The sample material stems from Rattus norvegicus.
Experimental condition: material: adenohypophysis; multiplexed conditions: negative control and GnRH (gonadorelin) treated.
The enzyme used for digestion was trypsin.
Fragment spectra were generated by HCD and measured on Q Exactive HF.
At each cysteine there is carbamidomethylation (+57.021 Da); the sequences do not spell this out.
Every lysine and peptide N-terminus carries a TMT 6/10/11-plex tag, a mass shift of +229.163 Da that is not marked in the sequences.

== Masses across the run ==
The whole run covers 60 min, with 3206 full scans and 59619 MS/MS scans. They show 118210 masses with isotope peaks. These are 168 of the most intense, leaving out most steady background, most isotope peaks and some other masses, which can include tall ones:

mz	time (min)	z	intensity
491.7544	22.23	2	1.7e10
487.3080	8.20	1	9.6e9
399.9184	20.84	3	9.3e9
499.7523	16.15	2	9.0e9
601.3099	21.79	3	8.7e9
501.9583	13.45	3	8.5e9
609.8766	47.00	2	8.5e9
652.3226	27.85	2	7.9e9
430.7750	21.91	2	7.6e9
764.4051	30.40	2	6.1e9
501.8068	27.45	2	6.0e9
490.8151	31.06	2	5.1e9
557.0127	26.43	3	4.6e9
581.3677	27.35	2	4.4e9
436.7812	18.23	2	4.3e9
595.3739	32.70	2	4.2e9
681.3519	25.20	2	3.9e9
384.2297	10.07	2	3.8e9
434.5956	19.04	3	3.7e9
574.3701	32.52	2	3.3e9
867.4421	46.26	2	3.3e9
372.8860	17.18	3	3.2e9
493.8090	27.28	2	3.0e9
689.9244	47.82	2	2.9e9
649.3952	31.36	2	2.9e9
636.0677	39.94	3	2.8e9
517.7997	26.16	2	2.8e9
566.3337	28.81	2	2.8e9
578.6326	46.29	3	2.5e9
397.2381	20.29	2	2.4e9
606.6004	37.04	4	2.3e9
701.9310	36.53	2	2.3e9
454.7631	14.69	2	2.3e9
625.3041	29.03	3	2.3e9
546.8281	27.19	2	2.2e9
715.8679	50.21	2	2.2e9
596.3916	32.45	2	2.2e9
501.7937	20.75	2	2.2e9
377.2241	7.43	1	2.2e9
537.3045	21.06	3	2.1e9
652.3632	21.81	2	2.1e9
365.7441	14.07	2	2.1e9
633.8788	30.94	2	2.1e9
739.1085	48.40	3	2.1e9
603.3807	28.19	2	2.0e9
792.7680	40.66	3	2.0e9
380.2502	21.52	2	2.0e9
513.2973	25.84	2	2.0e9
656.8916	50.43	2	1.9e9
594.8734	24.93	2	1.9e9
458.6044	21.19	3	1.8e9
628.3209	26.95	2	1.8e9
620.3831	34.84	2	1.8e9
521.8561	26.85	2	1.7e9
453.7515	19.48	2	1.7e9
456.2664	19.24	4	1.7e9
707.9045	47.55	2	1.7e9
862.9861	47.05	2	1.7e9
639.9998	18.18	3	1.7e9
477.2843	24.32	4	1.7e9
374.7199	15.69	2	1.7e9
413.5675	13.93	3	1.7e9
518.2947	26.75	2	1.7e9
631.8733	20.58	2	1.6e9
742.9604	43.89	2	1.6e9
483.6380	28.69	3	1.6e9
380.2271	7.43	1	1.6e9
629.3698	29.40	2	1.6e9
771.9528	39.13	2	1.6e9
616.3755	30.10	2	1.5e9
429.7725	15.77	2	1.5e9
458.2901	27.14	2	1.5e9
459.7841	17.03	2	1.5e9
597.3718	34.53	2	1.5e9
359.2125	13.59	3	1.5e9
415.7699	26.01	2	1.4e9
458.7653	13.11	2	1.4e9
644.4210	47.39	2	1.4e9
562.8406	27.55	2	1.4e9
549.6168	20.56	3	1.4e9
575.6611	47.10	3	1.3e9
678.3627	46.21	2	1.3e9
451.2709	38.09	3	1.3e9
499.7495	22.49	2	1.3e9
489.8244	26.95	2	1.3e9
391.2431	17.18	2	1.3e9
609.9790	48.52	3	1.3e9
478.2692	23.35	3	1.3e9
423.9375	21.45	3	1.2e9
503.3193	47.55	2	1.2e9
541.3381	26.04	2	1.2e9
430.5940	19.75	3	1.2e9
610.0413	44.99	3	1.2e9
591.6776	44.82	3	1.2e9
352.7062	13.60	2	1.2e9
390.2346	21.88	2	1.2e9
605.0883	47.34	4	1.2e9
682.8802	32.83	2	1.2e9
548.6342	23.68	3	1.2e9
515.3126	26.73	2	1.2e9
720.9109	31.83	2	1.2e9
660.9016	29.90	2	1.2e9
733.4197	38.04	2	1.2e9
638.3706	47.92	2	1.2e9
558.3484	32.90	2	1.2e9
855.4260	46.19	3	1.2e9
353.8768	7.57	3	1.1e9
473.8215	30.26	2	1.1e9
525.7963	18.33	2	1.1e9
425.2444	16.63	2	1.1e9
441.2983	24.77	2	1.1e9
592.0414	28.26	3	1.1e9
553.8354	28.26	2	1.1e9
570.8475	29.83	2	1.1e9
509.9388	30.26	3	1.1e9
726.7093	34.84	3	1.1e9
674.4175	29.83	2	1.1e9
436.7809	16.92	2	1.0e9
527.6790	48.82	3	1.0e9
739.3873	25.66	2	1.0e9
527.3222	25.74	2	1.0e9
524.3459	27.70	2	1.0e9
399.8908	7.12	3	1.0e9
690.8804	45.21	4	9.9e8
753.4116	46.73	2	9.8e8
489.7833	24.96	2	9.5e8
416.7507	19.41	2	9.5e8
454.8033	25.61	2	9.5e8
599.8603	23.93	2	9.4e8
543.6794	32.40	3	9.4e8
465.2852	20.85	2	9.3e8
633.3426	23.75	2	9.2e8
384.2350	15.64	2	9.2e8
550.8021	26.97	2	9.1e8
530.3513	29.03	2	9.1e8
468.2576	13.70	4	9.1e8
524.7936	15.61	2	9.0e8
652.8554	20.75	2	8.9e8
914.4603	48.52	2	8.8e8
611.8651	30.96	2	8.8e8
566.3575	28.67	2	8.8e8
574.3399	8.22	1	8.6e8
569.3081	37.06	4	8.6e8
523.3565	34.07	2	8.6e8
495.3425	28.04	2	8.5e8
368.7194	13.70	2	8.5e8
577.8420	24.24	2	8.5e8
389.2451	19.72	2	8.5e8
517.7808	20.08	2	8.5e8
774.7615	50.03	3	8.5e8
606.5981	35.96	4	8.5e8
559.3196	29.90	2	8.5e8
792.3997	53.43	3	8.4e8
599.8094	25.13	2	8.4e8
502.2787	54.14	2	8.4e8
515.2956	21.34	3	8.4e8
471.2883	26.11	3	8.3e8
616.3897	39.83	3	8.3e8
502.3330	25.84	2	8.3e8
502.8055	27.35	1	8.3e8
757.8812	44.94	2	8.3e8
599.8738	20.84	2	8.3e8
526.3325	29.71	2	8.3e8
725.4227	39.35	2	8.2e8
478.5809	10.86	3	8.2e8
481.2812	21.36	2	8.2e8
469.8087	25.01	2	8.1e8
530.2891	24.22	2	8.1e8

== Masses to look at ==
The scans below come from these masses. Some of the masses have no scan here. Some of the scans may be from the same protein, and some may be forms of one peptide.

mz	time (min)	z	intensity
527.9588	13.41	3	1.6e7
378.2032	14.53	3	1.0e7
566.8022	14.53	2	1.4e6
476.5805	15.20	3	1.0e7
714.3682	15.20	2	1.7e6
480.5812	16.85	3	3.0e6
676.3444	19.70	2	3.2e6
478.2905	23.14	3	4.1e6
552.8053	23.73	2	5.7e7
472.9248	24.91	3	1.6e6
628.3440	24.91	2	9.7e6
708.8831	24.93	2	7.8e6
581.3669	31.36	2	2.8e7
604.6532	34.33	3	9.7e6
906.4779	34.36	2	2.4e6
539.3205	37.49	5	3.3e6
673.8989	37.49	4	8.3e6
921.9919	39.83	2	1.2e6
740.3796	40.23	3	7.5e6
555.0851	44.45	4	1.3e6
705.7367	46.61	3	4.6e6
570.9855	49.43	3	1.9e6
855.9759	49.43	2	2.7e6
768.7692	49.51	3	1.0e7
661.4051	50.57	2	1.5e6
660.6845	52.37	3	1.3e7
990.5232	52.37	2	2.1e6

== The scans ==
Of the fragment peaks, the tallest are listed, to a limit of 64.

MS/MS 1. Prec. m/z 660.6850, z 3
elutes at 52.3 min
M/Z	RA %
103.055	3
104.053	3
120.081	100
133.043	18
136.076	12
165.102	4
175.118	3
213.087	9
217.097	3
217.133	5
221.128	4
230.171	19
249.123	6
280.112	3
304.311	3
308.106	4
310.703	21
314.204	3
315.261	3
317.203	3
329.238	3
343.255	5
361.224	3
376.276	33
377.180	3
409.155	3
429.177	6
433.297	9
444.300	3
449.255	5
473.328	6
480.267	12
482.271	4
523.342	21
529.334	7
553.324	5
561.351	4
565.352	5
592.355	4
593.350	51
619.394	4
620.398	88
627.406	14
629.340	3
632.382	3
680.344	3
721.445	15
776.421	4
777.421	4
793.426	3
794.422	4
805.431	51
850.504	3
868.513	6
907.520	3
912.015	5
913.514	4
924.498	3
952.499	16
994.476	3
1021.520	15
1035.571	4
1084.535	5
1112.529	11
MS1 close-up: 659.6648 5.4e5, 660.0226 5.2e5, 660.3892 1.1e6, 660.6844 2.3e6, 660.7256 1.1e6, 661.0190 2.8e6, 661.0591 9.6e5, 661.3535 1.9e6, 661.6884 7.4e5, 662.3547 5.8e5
Marked peaks: 120.08 -> immonium F, 133.04 -> immonium C(cam), 136.08 -> immonium Y, 213.09 -> int(PD), 221.13 -> int(FT-CO), 230.17 -> tag ion, 249.12 -> int(FT), 280.11 -> int(FC-CO), 308.11 -> int(FC), 310.70 -> y3++, 317.20 -> b1, 361.22 -> y4++, 376.28 -> y1, 409.16 -> int(CFT), 480.27 -> b2, 523.34 -> y2, 565.35 -> a3, 593.35 -> b3, 620.40 -> y3, 721.45 -> y4, 805.43 -> b5, 850.50 -> y5-H2O, 868.51 -> y5, 924.50 -> a6, 952.50 -> b6, 1084.54 -> a7, 1112.53 -> b7
Peptide call: SYLPDFCFTPFK
How sure: 0.99

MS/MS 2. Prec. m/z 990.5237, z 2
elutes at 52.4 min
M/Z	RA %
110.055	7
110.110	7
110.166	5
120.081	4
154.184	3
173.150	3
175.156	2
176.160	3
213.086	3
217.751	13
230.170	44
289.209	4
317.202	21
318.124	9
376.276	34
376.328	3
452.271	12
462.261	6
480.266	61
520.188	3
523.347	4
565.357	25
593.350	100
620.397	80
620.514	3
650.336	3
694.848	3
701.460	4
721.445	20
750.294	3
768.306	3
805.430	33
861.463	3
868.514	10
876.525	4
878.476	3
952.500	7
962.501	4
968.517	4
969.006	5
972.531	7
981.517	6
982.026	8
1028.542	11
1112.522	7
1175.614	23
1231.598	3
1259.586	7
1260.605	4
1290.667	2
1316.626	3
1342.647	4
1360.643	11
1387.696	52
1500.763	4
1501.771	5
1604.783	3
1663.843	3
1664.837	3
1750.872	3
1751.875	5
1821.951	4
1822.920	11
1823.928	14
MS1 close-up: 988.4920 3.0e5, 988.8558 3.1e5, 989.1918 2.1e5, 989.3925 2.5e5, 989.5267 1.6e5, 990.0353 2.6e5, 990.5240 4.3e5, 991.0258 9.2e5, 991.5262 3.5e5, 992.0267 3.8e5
The same neutral mass as scan 1, at another charge and at about the same time. Shared peaks include that scan's b5, b6, b7, y1, y2, y3, y4 and y5.
Marked peaks: 120.08 -> immonium F, 213.09 -> int(PD), 230.17 -> tag ion, 289.21 -> a1, 317.20 -> b1, 376.28 -> y1, 452.27 -> a2, 480.27 -> b2, 520.19 -> int(PDFC), 523.35 -> y2, 565.36 -> a3, 593.35 -> b3, 620.40 -> y3, 721.45 -> y4, 768.31 -> int(PDFCFT), 805.43 -> b5, 868.51 -> y5, 952.50 -> b6, 981.52 -> p-H2O++, 982.03 -> p-H2O++ iso1, 1028.54 -> y6, 1112.52 -> b7, 1175.61 -> y7, 1342.65 -> b9-H2O, 1360.64 -> b9, 1387.70 -> y9, 1663.84 -> y11, 1664.84 -> y11 iso1
Peptide call: SYLPDFCFTPFK
How sure: 0.99

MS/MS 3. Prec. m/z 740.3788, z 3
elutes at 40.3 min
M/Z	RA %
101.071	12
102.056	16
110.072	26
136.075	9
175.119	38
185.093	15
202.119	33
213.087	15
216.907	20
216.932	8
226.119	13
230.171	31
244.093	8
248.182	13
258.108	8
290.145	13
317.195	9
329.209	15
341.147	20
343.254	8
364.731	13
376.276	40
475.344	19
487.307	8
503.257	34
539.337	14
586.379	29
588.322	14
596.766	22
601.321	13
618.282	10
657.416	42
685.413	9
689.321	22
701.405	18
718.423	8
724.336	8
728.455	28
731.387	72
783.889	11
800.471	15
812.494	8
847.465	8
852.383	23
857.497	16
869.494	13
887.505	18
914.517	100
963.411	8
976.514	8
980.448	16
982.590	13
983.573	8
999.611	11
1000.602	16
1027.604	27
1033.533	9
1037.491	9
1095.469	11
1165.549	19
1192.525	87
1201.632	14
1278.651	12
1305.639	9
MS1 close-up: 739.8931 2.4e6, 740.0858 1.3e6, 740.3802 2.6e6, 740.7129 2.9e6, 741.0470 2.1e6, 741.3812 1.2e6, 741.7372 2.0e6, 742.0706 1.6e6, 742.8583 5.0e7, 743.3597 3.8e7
Marked peaks: 101.07 -> immonium Q, 102.06 -> immonium E, 136.08 -> immonium Y, 175.12 -> y1, 185.09 -> int(PD-CO), 213.09 -> int(PD), 230.17 -> tag ion, 244.09 -> int(DQ), 258.11 -> int(AEG), 317.20 -> y3, 341.15 -> int(PDQ), 487.31 -> b3, 503.26 -> y5, 586.38 -> b4, 596.77 -> y11++, 618.28 -> y6, 657.42 -> b5, 689.32 -> y7, 728.46 -> b6, 852.38 -> y8, 857.50 -> b7, 914.52 -> b8, 963.41 -> y9-NH3, 980.45 -> y9, 999.61 -> a9, 1027.60 -> b9, 1095.47 -> y10, 1192.53 -> y11
Peptide call: SLGVAAEGIPDQYADGEAAR
How sure: 0.99

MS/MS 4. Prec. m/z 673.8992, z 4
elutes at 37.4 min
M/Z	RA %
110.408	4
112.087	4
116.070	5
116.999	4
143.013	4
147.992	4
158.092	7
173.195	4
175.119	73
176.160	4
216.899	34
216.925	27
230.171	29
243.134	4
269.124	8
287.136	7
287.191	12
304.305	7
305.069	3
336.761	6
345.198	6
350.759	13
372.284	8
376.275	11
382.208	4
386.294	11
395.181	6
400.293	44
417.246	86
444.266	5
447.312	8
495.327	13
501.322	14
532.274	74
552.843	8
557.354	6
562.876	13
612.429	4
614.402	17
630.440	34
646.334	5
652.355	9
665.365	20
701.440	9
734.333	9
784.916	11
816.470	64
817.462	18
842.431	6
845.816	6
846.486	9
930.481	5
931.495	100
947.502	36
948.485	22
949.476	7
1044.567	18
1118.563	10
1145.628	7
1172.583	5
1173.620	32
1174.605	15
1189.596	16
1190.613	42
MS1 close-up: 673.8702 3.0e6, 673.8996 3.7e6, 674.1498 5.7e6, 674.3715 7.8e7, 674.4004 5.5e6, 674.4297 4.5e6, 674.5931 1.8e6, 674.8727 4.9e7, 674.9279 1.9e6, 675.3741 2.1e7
Marked peaks: 230.17 -> tag ion, 350.76 -> b2++, 376.28 -> y1, 400.29 -> b3++, 447.31 -> y2, 495.33 -> y5++, 501.32 -> y3-NH3, 552.84 -> y6++, 562.88 -> b6++, 784.92 -> y10++, 842.43 -> y11++, 947.50 -> y13++, 1044.57 -> y15-H2O++
Peptide call: KLVPLDYGEDDKNAAK
How sure: 0.99

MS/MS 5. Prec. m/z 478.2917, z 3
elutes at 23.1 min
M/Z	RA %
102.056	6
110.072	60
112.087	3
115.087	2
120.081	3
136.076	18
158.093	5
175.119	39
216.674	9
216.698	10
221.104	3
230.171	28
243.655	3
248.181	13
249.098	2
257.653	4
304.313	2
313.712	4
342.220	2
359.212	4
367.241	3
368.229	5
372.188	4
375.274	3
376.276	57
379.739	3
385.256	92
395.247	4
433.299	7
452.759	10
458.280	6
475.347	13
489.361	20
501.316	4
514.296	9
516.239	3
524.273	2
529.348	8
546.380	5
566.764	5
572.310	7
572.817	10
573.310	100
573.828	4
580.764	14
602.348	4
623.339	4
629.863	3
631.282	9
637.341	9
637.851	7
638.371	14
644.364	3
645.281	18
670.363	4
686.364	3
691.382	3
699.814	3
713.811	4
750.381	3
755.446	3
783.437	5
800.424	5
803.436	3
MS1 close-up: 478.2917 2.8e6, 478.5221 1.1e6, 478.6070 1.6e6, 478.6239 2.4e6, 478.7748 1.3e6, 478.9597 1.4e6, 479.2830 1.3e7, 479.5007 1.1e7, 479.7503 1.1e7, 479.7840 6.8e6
Marked peaks: 112.09 -> immonium R-NH3, 158.09 -> y1-NH3, 175.12 -> y1, 230.17 -> tag ion, 395.25 -> b3++, 452.76 -> b4++, 529.35 -> y4, 629.86 -> b7++, 644.36 -> y5
Peptide call: SKDDLQLR
How sure: 0.75
Other contenders: something else (0.25)

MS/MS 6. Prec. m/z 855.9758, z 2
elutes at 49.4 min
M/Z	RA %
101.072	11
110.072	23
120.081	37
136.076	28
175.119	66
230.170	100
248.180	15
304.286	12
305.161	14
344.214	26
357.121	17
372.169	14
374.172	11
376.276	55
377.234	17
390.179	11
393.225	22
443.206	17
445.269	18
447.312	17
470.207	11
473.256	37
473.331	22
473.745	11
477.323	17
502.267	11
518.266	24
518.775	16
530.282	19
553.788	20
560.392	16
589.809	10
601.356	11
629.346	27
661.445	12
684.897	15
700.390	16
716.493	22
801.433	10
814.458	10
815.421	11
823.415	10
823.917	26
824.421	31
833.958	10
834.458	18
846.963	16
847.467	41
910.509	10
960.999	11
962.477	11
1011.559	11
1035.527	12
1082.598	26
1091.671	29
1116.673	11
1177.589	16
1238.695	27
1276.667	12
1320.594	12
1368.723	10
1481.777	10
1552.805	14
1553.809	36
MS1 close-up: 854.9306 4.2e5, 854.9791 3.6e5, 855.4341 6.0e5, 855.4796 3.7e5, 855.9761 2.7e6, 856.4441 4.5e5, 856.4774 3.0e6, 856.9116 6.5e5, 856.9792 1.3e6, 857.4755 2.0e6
Marked peaks: 120.08 -> immonium F, 136.08 -> immonium Y, 175.12 -> y1, 230.17 -> tag ion, 305.16 -> y2-NH3, 344.21 -> b1, 445.27 -> a2, 473.26 -> b2, 530.28 -> b3, 629.35 -> b4, 700.39 -> b5, 801.43 -> b6, 846.96 -> p-H2O++, 847.47 -> p-NH3++, 910.51 -> y8, 1011.56 -> y9, 1035.53 -> b8, 1082.60 -> y10, 1177.59 -> b10, 1238.70 -> y12, 1276.67 -> b11
Peptide call: NEGVATYAAAVLFR
How sure: 0.99

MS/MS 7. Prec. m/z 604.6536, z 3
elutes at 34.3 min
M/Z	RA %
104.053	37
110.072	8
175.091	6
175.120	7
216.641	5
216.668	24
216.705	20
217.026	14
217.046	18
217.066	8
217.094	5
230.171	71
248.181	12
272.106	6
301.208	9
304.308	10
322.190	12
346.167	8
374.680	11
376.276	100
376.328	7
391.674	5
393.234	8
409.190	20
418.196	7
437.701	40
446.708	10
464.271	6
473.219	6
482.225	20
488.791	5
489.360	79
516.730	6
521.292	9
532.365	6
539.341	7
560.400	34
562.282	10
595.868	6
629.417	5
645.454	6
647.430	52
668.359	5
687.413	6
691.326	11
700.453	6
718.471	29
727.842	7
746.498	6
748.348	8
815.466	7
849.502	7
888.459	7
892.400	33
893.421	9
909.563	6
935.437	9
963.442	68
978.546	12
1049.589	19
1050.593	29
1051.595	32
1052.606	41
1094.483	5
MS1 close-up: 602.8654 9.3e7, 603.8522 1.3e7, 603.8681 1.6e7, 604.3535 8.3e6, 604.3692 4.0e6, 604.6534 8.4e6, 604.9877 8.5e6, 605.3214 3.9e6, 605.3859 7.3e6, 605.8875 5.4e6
Marked peaks: 104.05 -> immonium M, 230.17 -> tag ion, 376.28 -> y1, 489.36 -> y2, 560.40 -> y3, 562.28 -> b3, 629.42 -> y4-H2O, 647.43 -> y4, 691.33 -> b4, 700.45 -> y5-H2O, 718.47 -> y5, 748.35 -> b5, 849.50 -> y6, 892.40 -> b7, 963.44 -> b8, 1094.48 -> b9
Peptide call: SMNEGSGAMASALK
How sure: 0.99

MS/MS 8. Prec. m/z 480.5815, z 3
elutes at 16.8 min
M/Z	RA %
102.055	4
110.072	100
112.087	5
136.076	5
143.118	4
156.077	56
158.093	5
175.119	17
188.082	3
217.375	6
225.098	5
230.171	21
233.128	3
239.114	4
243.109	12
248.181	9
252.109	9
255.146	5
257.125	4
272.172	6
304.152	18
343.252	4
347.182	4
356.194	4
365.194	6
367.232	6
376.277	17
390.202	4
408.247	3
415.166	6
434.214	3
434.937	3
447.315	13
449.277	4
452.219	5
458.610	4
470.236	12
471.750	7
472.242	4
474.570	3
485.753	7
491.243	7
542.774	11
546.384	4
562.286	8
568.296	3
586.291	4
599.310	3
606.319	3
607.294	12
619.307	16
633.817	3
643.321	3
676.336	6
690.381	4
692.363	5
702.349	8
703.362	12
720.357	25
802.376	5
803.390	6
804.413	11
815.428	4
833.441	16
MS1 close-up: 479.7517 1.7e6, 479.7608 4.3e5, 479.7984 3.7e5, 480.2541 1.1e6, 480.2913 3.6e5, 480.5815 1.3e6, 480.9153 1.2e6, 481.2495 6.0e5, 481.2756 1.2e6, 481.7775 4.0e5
Marked peaks: 110.07 -> immonium H, 156.08 -> y1, 225.10 -> y2-H2O, 230.17 -> tag ion, 243.11 -> y2, 252.11 -> int(HN), 304.15 -> y5++, 356.19 -> y3, 365.19 -> int(LHN), 390.20 -> b1, 470.24 -> y4, 485.75 -> b7++, 491.24 -> b2, 542.77 -> b8++, 562.29 -> b3, 599.31 -> b9++, 607.29 -> y5, 619.31 -> b4, 692.36 -> a5, 702.35 -> b5-H2O, 703.36 -> y6-NH3, 720.36 -> b5, 815.43 -> b6-H2O, 833.44 -> b6
Peptide call: CTAGTLHNLSH
How sure: 0.99

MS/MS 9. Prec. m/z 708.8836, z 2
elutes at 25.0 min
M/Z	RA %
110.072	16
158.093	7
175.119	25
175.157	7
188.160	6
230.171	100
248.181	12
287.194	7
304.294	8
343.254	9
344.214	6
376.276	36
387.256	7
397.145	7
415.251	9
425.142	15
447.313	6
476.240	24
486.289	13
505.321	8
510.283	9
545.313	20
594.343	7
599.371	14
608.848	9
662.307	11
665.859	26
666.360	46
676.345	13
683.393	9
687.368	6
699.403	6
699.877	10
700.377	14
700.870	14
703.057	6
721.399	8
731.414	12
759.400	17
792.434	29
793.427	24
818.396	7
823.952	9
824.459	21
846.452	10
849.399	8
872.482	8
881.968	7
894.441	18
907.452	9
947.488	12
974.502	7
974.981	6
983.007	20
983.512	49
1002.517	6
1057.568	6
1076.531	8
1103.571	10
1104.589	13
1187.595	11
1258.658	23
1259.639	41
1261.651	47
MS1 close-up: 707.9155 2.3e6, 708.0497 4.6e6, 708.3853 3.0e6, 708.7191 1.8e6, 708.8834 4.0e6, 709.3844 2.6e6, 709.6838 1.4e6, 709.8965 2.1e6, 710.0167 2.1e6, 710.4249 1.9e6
Marked peaks: 158.09 -> y1-NH3, 175.12 -> y1, 230.17 -> tag ion, 287.19 -> b1, 344.21 -> b2, 387.26 -> a3, 415.25 -> b3, 486.29 -> b4, 599.37 -> b5, 699.88 -> p-H2O++, 700.38 -> p-NH3++, 759.40 -> b6, 818.40 -> y7, 872.48 -> b7, 1002.52 -> y9, 1057.57 -> b9
Peptide call: GGAALCLNAQGR
How sure: 0.99

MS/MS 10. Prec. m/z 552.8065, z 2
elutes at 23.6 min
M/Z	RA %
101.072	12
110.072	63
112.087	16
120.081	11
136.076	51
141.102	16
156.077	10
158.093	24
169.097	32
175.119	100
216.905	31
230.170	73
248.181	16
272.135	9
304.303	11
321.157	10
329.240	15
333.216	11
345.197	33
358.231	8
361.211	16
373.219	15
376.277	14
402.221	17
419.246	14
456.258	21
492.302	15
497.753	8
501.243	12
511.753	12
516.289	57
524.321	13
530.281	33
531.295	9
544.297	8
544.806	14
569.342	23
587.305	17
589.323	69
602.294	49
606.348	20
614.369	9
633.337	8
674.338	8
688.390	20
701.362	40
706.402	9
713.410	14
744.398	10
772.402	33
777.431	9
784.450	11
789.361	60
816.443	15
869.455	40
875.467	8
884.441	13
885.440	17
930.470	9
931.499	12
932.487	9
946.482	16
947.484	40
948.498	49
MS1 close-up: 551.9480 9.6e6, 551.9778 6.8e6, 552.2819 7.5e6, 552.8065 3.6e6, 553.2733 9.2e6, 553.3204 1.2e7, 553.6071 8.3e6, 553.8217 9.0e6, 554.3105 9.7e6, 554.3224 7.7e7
Marked peaks: 101.07 -> immonium Q, 112.09 -> immonium R-NH3, 158.09 -> y1-NH3, 175.12 -> y1, 230.17 -> tag ion, 272.14 -> y2-NH3, 333.22 -> a1, 361.21 -> b1, 516.29 -> y4, 544.30 -> p-NH3++, 589.32 -> b3, 688.39 -> b4, 744.40 -> y6, 816.44 -> b5
Peptide call: MIDVQNR
How sure: 0.95

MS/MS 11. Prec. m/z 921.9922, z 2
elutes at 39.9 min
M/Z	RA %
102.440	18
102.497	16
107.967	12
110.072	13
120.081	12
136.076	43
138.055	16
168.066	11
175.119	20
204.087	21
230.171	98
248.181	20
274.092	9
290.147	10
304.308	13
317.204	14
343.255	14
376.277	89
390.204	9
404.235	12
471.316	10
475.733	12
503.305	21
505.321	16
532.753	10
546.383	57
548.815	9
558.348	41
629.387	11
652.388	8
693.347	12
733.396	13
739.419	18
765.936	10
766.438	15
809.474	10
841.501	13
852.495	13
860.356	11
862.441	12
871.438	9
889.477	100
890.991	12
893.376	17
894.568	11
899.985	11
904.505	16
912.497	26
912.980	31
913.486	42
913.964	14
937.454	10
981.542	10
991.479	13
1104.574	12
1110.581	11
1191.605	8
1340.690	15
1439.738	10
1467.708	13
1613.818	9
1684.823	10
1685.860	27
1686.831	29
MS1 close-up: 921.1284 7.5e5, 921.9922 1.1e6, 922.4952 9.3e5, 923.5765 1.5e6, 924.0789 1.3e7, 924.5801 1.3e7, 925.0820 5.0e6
Marked peaks: 120.08 -> immonium F, 230.17 -> tag ion, 317.20 -> b1, 376.28 -> y1, 404.24 -> b2, 503.31 -> b3, 505.32 -> y2, 652.39 -> y3, 733.40 -> b5, 739.42 -> y4, 852.50 -> y5, 862.44 -> b6, 912.98 -> p-H2O++, 913.49 -> p-NH3++, 981.54 -> y6, 991.48 -> b7, 1104.57 -> b8, 1110.58 -> y7, 1191.61 -> b9, 1340.69 -> y9, 1439.74 -> y10, 1467.71 -> b11
Peptide call: SSVTEEELSFEK
How sure: 0.99

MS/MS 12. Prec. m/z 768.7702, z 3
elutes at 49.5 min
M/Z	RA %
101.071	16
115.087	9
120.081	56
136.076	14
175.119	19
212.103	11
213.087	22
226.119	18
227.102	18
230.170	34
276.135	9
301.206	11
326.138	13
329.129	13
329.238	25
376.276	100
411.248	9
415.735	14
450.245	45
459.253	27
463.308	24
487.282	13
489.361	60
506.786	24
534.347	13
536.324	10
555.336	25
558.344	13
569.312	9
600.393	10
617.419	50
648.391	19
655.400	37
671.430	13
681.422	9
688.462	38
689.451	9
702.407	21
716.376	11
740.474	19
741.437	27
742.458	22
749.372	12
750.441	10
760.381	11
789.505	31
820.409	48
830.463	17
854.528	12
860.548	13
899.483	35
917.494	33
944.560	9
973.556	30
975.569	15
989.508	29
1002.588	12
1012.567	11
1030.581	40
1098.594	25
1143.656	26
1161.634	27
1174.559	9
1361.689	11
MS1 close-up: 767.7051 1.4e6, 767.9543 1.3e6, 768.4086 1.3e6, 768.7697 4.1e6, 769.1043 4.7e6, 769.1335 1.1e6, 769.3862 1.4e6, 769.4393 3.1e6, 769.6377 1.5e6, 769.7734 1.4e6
Marked peaks: 101.07 -> immonium Q, 120.08 -> immonium F, 227.10 -> int(PE), 230.17 -> tag ion, 276.14 -> int(FQ), 329.24 -> b1, 376.28 -> y1, 489.36 -> y2, 555.34 -> b3, 600.39 -> y3-NH3, 617.42 -> y3, 671.43 -> y4-NH3, 688.46 -> y4, 702.41 -> b4, 789.51 -> y5, 830.46 -> b5, 860.55 -> y6, 899.48 -> b6-H2O, 917.49 -> b6, 975.57 -> y7, 1002.59 -> a7, 1012.57 -> b7-H2O, 1030.58 -> b7, 1143.66 -> b8, 1161.63 -> y9
Peptide call: VPEFQSLIGEDATAQLK
How sure: 0.99
Another precursor seems to contribute: DSLM(+15.99)GAPCAMVSFYPDIPEVNASK/4 at m/z 769.13, with 463.31 -> y2, 534.35 -> y3, 648.39 -> y4, 749.37 -> b5, 820.41 -> b6, 973.56 -> y7

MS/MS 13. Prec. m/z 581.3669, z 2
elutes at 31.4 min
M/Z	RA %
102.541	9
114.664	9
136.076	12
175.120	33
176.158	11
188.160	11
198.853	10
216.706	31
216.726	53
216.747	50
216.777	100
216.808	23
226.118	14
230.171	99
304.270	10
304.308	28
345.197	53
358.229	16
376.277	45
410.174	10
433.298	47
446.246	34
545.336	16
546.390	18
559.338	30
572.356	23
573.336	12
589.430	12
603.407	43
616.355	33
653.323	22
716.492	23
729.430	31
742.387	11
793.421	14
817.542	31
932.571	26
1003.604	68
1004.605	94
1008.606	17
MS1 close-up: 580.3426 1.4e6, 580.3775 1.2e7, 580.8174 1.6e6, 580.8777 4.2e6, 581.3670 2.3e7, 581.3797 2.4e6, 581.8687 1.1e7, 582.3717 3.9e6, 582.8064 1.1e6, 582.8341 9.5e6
Marked peaks: 230.17 -> tag ion, 345.20 -> b1, 376.28 -> y1, 433.30 -> y2, 446.25 -> b2, 546.39 -> y3, 559.34 -> b3, 572.36 -> p-H2O++, 603.41 -> y4, 616.36 -> b4, 716.49 -> y5, 729.43 -> b5, 817.54 -> y6
Peptide call: DTLGIGK
How sure: 0.90
Other contenders: DTLGLGK (0.10)

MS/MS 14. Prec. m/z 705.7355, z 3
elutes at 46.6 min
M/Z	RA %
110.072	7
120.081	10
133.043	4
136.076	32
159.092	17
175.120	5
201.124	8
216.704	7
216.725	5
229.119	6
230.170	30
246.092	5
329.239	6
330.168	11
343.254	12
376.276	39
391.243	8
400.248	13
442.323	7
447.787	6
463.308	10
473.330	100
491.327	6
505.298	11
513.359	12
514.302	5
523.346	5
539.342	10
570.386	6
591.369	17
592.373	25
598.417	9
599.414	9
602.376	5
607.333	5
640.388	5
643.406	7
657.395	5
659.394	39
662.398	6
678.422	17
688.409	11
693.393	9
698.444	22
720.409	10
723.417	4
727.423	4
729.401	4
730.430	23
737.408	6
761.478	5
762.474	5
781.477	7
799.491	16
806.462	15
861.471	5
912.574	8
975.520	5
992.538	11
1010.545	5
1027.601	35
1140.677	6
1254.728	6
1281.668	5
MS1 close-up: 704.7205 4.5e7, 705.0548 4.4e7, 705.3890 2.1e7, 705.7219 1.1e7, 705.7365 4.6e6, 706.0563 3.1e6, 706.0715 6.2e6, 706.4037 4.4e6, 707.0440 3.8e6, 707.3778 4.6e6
Marked peaks: 201.12 -> int(LD-CO), 229.12 -> int(LD), 230.17 -> tag ion, 246.09 -> int(NM), 329.24 -> b1, 330.17 -> int(TLD), 376.28 -> y1, 442.32 -> b2, 473.33 -> y2, 513.36 -> b3, 570.39 -> b4, 602.38 -> y3, 659.39 -> y4, 698.44 -> b5, 730.43 -> y5, 781.48 -> b6-H2O, 799.49 -> b6, 861.47 -> y6, 912.57 -> b7, 975.52 -> y7, 1027.60 -> b8, 1140.68 -> b9, 1254.73 -> b10
Peptide call: VLAGQTLDINMAGEPK
How sure: 0.99

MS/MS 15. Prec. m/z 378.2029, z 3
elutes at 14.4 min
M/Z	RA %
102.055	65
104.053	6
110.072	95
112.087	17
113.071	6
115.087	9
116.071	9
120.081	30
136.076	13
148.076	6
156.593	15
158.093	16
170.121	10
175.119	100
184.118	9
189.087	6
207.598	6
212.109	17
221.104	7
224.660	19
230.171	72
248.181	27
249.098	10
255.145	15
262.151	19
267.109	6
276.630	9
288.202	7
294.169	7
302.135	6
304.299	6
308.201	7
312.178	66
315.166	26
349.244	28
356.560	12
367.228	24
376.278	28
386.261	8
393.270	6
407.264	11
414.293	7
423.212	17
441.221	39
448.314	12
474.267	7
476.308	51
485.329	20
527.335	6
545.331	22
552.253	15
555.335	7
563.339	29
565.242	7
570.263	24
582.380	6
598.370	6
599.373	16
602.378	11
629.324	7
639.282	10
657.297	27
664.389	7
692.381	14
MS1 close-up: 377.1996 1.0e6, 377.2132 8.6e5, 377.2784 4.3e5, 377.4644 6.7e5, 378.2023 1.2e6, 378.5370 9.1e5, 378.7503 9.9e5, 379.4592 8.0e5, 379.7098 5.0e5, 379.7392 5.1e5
Marked peaks: 102.06 -> immonium E, 110.07 -> immonium H, 112.09 -> immonium R-NH3, 120.08 -> immonium F, 156.59 -> y2++, 158.09 -> y1-NH3, 175.12 -> y1, 212.11 -> y3-H2O++, 230.17 -> tag ion, 249.10 -> int(EH-H2O), 267.11 -> int(EH), 276.63 -> y4-H2O++, 294.17 -> y2-H2O, 312.18 -> y2, 349.24 -> a1, 423.21 -> y3-H2O, 441.22 -> y3, 448.31 -> a2, 476.31 -> b2, 545.33 -> b3-H2O, 552.25 -> y4-H2O, 563.34 -> b3, 570.26 -> y4, 639.28 -> y5-H2O, 657.30 -> y5, 664.39 -> a4, 692.38 -> b4
Peptide call: FVSEEHR
How sure: 0.98

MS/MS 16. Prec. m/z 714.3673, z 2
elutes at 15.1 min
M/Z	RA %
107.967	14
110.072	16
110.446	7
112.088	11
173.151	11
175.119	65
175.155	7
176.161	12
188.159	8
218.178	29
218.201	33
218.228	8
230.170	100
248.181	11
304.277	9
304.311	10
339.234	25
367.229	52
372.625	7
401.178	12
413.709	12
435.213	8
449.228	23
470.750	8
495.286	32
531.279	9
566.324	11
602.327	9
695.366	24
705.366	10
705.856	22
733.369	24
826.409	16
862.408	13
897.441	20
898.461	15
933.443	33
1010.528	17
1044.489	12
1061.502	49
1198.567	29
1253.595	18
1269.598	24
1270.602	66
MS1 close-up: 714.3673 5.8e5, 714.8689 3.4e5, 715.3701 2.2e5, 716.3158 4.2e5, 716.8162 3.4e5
Marked peaks: 110.07 -> immonium H, 112.09 -> immonium R-NH3, 175.12 -> y1, 230.17 -> tag ion, 339.23 -> a1, 367.23 -> b1, 401.18 -> y3-NH3, 413.71 -> b5++, 449.23 -> b6++, 495.29 -> b2, 531.28 -> y4, 566.32 -> b3, 602.33 -> y5, 695.37 -> b4, 705.37 -> p-H2O++, 705.86 -> p-NH3++, 733.37 -> y6, 826.41 -> b5, 862.41 -> y7, 897.44 -> b6, 933.44 -> y8, 1010.53 -> b7, 1044.49 -> y9-NH3, 1061.50 -> y9, 1253.60 -> b9
Peptide call: HQAEMALNER
How sure: 0.99

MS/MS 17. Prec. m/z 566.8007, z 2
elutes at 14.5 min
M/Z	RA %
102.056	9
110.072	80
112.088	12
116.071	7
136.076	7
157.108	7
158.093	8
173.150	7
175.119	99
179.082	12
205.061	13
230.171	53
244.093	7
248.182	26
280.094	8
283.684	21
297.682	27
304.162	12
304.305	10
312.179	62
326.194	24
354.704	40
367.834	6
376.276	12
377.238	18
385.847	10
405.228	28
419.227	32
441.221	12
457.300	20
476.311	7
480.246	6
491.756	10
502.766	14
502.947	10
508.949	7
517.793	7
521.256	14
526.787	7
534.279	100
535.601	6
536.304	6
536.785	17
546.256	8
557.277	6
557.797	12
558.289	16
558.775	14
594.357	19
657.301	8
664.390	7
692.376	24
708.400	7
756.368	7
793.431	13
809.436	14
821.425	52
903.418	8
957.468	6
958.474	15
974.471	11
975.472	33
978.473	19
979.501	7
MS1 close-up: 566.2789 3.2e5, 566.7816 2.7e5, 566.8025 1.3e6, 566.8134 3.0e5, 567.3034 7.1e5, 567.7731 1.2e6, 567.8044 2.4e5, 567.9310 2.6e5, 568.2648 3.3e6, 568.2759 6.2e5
Same neutral mass as scan 15, in a different charge state and at about the same time. Shared peaks include scan 15's b2, b4, y1, y2, y3 and y5.
Marked peaks: 102.06 -> immonium E, 110.07 -> immonium H, 112.09 -> immonium R-NH3, 157.11 -> y1-H2O, 158.09 -> y1-NH3, 175.12 -> y1, 230.17 -> tag ion, 312.18 -> y2, 377.24 -> b1, 441.22 -> y3, 476.31 -> b2, 557.80 -> p-H2O++, 558.29 -> p-NH3++, 657.30 -> y5, 664.39 -> a4, 692.38 -> b4, 756.37 -> y6, 793.43 -> a5, 821.43 -> b5, 958.47 -> b6
Peptide call: FVSEEHR
How sure: 0.95

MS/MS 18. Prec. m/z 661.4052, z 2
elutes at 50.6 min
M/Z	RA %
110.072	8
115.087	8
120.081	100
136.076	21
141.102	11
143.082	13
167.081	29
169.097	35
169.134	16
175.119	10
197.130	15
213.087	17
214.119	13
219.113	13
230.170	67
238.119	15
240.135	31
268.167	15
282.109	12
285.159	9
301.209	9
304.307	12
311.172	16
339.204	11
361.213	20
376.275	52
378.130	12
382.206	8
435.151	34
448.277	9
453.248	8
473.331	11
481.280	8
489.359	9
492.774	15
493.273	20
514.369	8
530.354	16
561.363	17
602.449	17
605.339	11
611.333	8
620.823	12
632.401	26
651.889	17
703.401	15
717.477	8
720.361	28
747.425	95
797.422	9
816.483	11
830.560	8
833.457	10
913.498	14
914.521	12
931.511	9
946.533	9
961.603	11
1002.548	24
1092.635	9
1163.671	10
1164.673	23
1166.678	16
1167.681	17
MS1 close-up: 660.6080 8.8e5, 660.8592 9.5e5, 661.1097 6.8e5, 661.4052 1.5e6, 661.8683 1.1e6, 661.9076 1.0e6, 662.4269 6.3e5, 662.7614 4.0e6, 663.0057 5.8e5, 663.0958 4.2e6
Marked peaks: 230.17 -> tag ion, 361.21 -> b1, 376.28 -> y1, 489.36 -> y2, 602.45 -> y3, 605.34 -> b3, 717.48 -> y4, 720.36 -> b4, 830.56 -> y5, 833.46 -> b5, 946.53 -> b6, 961.60 -> y6
Peptide call: MMLDLLK
How sure: 0.99

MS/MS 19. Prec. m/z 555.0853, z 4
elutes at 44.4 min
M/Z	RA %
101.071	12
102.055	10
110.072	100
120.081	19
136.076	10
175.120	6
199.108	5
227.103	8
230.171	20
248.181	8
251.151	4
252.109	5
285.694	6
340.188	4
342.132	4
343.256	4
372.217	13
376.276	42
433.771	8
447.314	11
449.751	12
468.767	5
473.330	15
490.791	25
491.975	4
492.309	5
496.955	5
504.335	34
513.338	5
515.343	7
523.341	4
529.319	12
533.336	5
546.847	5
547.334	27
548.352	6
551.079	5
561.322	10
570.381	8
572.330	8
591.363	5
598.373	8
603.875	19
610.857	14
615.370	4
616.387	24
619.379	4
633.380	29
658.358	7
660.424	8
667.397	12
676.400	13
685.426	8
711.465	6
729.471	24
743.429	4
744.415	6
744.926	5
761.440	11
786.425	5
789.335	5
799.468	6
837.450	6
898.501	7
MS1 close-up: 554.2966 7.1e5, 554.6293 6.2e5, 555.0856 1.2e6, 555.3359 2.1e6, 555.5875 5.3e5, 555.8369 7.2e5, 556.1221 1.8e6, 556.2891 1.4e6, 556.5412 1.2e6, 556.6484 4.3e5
Marked peaks: 101.07 -> immonium Q, 102.06 -> immonium E, 110.07 -> immonium H, 230.17 -> tag ion, 251.15 -> int(LH), 252.11 -> int(HN), 372.22 -> y5-H2O++, 376.28 -> y1, 433.77 -> b6++, 447.31 -> y2, 449.75 -> y6++, 490.79 -> b7++, 496.96 -> y11+++, 504.34 -> y3, 515.34 -> b3, 547.33 -> b8++, 598.37 -> b4-H2O, 603.88 -> b9++, 615.37 -> y4-H2O, 616.39 -> b4, 619.38 -> y9++, 633.38 -> y4, 660.42 -> b10++, 667.40 -> y10-H2O++, 676.40 -> y10++, 711.47 -> b5-H2O, 729.47 -> b5, 743.43 -> y5-H2O, 744.42 -> y5-NH3, 744.93 -> y11++, 761.44 -> y5, 898.50 -> y6
Peptide call: AITTLHNLLLHQEGAK
How sure: 0.99

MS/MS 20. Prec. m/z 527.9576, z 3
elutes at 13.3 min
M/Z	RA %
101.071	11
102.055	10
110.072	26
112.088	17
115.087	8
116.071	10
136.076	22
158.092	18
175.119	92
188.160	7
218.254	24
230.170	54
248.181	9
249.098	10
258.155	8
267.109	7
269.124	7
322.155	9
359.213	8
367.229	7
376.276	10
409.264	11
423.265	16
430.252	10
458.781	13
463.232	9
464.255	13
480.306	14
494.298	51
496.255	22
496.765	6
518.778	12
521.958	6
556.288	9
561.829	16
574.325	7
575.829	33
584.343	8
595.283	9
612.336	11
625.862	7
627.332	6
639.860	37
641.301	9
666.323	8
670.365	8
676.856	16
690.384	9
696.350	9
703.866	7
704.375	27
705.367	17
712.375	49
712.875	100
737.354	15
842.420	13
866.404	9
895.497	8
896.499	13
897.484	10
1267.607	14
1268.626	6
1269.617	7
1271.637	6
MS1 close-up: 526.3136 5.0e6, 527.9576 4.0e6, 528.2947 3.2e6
Marked peaks: 101.07 -> immonium Q, 102.06 -> immonium E, 112.09 -> immonium R-NH3, 136.08 -> immonium Y, 158.09 -> y1-NH3, 175.12 -> y1, 230.17 -> tag ion, 359.21 -> b1, 423.27 -> b3++, 458.78 -> b4++, 494.30 -> b5++, 521.96 -> p-H2O+++, 575.83 -> b6++, 595.28 -> y4, 612.34 -> y8++, 639.86 -> b7++, 666.32 -> y5, 704.38 -> b8++, 737.35 -> y6, 866.40 -> y7
Peptide call: EKEAAYQER
How sure: 0.90

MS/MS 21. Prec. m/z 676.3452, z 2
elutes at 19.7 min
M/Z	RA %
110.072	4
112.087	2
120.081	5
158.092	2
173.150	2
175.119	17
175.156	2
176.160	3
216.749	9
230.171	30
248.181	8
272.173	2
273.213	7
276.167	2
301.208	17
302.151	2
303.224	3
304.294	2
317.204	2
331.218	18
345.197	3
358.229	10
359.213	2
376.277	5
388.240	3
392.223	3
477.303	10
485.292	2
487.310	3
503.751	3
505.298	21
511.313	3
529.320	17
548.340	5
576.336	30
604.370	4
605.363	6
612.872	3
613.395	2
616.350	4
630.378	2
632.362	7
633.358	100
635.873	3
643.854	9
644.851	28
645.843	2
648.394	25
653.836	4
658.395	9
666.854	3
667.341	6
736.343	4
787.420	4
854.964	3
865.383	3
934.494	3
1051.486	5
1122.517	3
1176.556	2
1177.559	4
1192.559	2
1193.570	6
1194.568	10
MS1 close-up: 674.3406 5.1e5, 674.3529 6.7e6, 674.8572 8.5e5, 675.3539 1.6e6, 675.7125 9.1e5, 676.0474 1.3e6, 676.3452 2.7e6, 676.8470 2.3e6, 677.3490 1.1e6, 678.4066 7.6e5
Marked peaks: 112.09 -> immonium R-NH3, 120.08 -> immonium F, 158.09 -> y1-NH3, 175.12 -> y1, 230.17 -> tag ion, 273.21 -> a1, 301.21 -> b1, 388.24 -> b2, 487.31 -> b3, 616.35 -> b4, 667.34 -> p-H2O++, 736.34 -> y7, 787.42 -> b7, 865.38 -> y8, 934.49 -> b8, 1051.49 -> y10, 1177.56 -> b10
Peptide call: ASVEGGGFNER
How sure: 0.99

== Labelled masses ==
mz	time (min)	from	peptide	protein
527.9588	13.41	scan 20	EKEAAYQER	Rbm25
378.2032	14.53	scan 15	FVSEEHR	Esrp1
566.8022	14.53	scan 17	FVSEEHR	Esrp1
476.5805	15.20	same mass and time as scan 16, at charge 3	HQAEMALNER	Nck1
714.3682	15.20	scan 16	HQAEMALNER	Nck1
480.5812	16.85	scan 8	CTAGTLHNLSH	Ctnnb1
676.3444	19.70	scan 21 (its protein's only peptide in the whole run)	ASVEGGGFNER	Abca3 (rests on one peptide)
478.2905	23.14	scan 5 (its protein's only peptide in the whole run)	SKDDLQLR (uncertain)	Sclt1, if the peptide is right (rests on one peptide)
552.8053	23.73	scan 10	MIDVQNR	Gfus
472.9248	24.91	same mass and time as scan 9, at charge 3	GGAALCLNAQGR	Esrp1
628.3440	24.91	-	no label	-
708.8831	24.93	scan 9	GGAALCLNAQGR	Esrp1
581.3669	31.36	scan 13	DTLGIGK	Nck1
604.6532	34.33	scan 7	SMNEGSGAMASALK	Mpi
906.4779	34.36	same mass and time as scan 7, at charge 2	SMNEGSGAMASALK	Mpi
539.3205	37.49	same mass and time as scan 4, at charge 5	KLVPLDYGEDDKNAAK	Rbm25
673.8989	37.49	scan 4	KLVPLDYGEDDKNAAK	Rbm25
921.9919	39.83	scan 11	SSVTEEELSFEK	a variant or close relative of Nck1
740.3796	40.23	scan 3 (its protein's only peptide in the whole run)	SLGVAAEGIPDQYADGEAAR	Gnmt (rests on one peptide)
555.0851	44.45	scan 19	AITTLHNLLLHQEGAK	Ctnnb1
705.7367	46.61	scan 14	VLAGQTLDINMAGEPK	Raly
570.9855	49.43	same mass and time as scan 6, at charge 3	NEGVATYAAAVLFR	Ctnnb1
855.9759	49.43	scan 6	NEGVATYAAAVLFR	Ctnnb1
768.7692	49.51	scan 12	VPEFQSLIGEDATAQLK	Mpi
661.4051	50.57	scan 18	MMLDLLK	Pdcd4
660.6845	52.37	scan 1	SYLPDFCFTPFK	Gfus
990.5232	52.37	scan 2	SYLPDFCFTPFK	Gfus

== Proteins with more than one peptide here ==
- Scans 1, 2 and 10: 2 peptides of GDP-L-fucose synthase (Gfus, G3V762). These scans cover residues 149-155 and 321-332 of its 351 residues.
- Scans 4 and 20: 2 peptides of RNA-binding protein 25 (Rbm25, A0A8I6GMR5). These scans cover residues 464-472 and 723-738 of its 855 residues.
- Scans 6, 8 and 19: 3 peptides of Catenin beta-1 (Ctnnb1, Q9WU82). These scans cover residues 213-223, 255-270 and 648-661 of its 781 residues.
- Scans 7 and 12: 2 peptides of Mannose-6-phosphate isomerase (Mpi, Q68FX1). These scans cover residues 164-180 and 182-195 of its 423 residues.
- Scans 9, 15 and 17: 2 peptides of Epithelial splicing regulatory protein 1 (Esrp1, B2RYD2). These scans cover residues 253-264 and 273-279 of its 677 residues.
- Scans 11, 13 and 16: 3 peptides of Cytoplasmic protein (Nck1, A0A9K3Y859) or of its close relatives.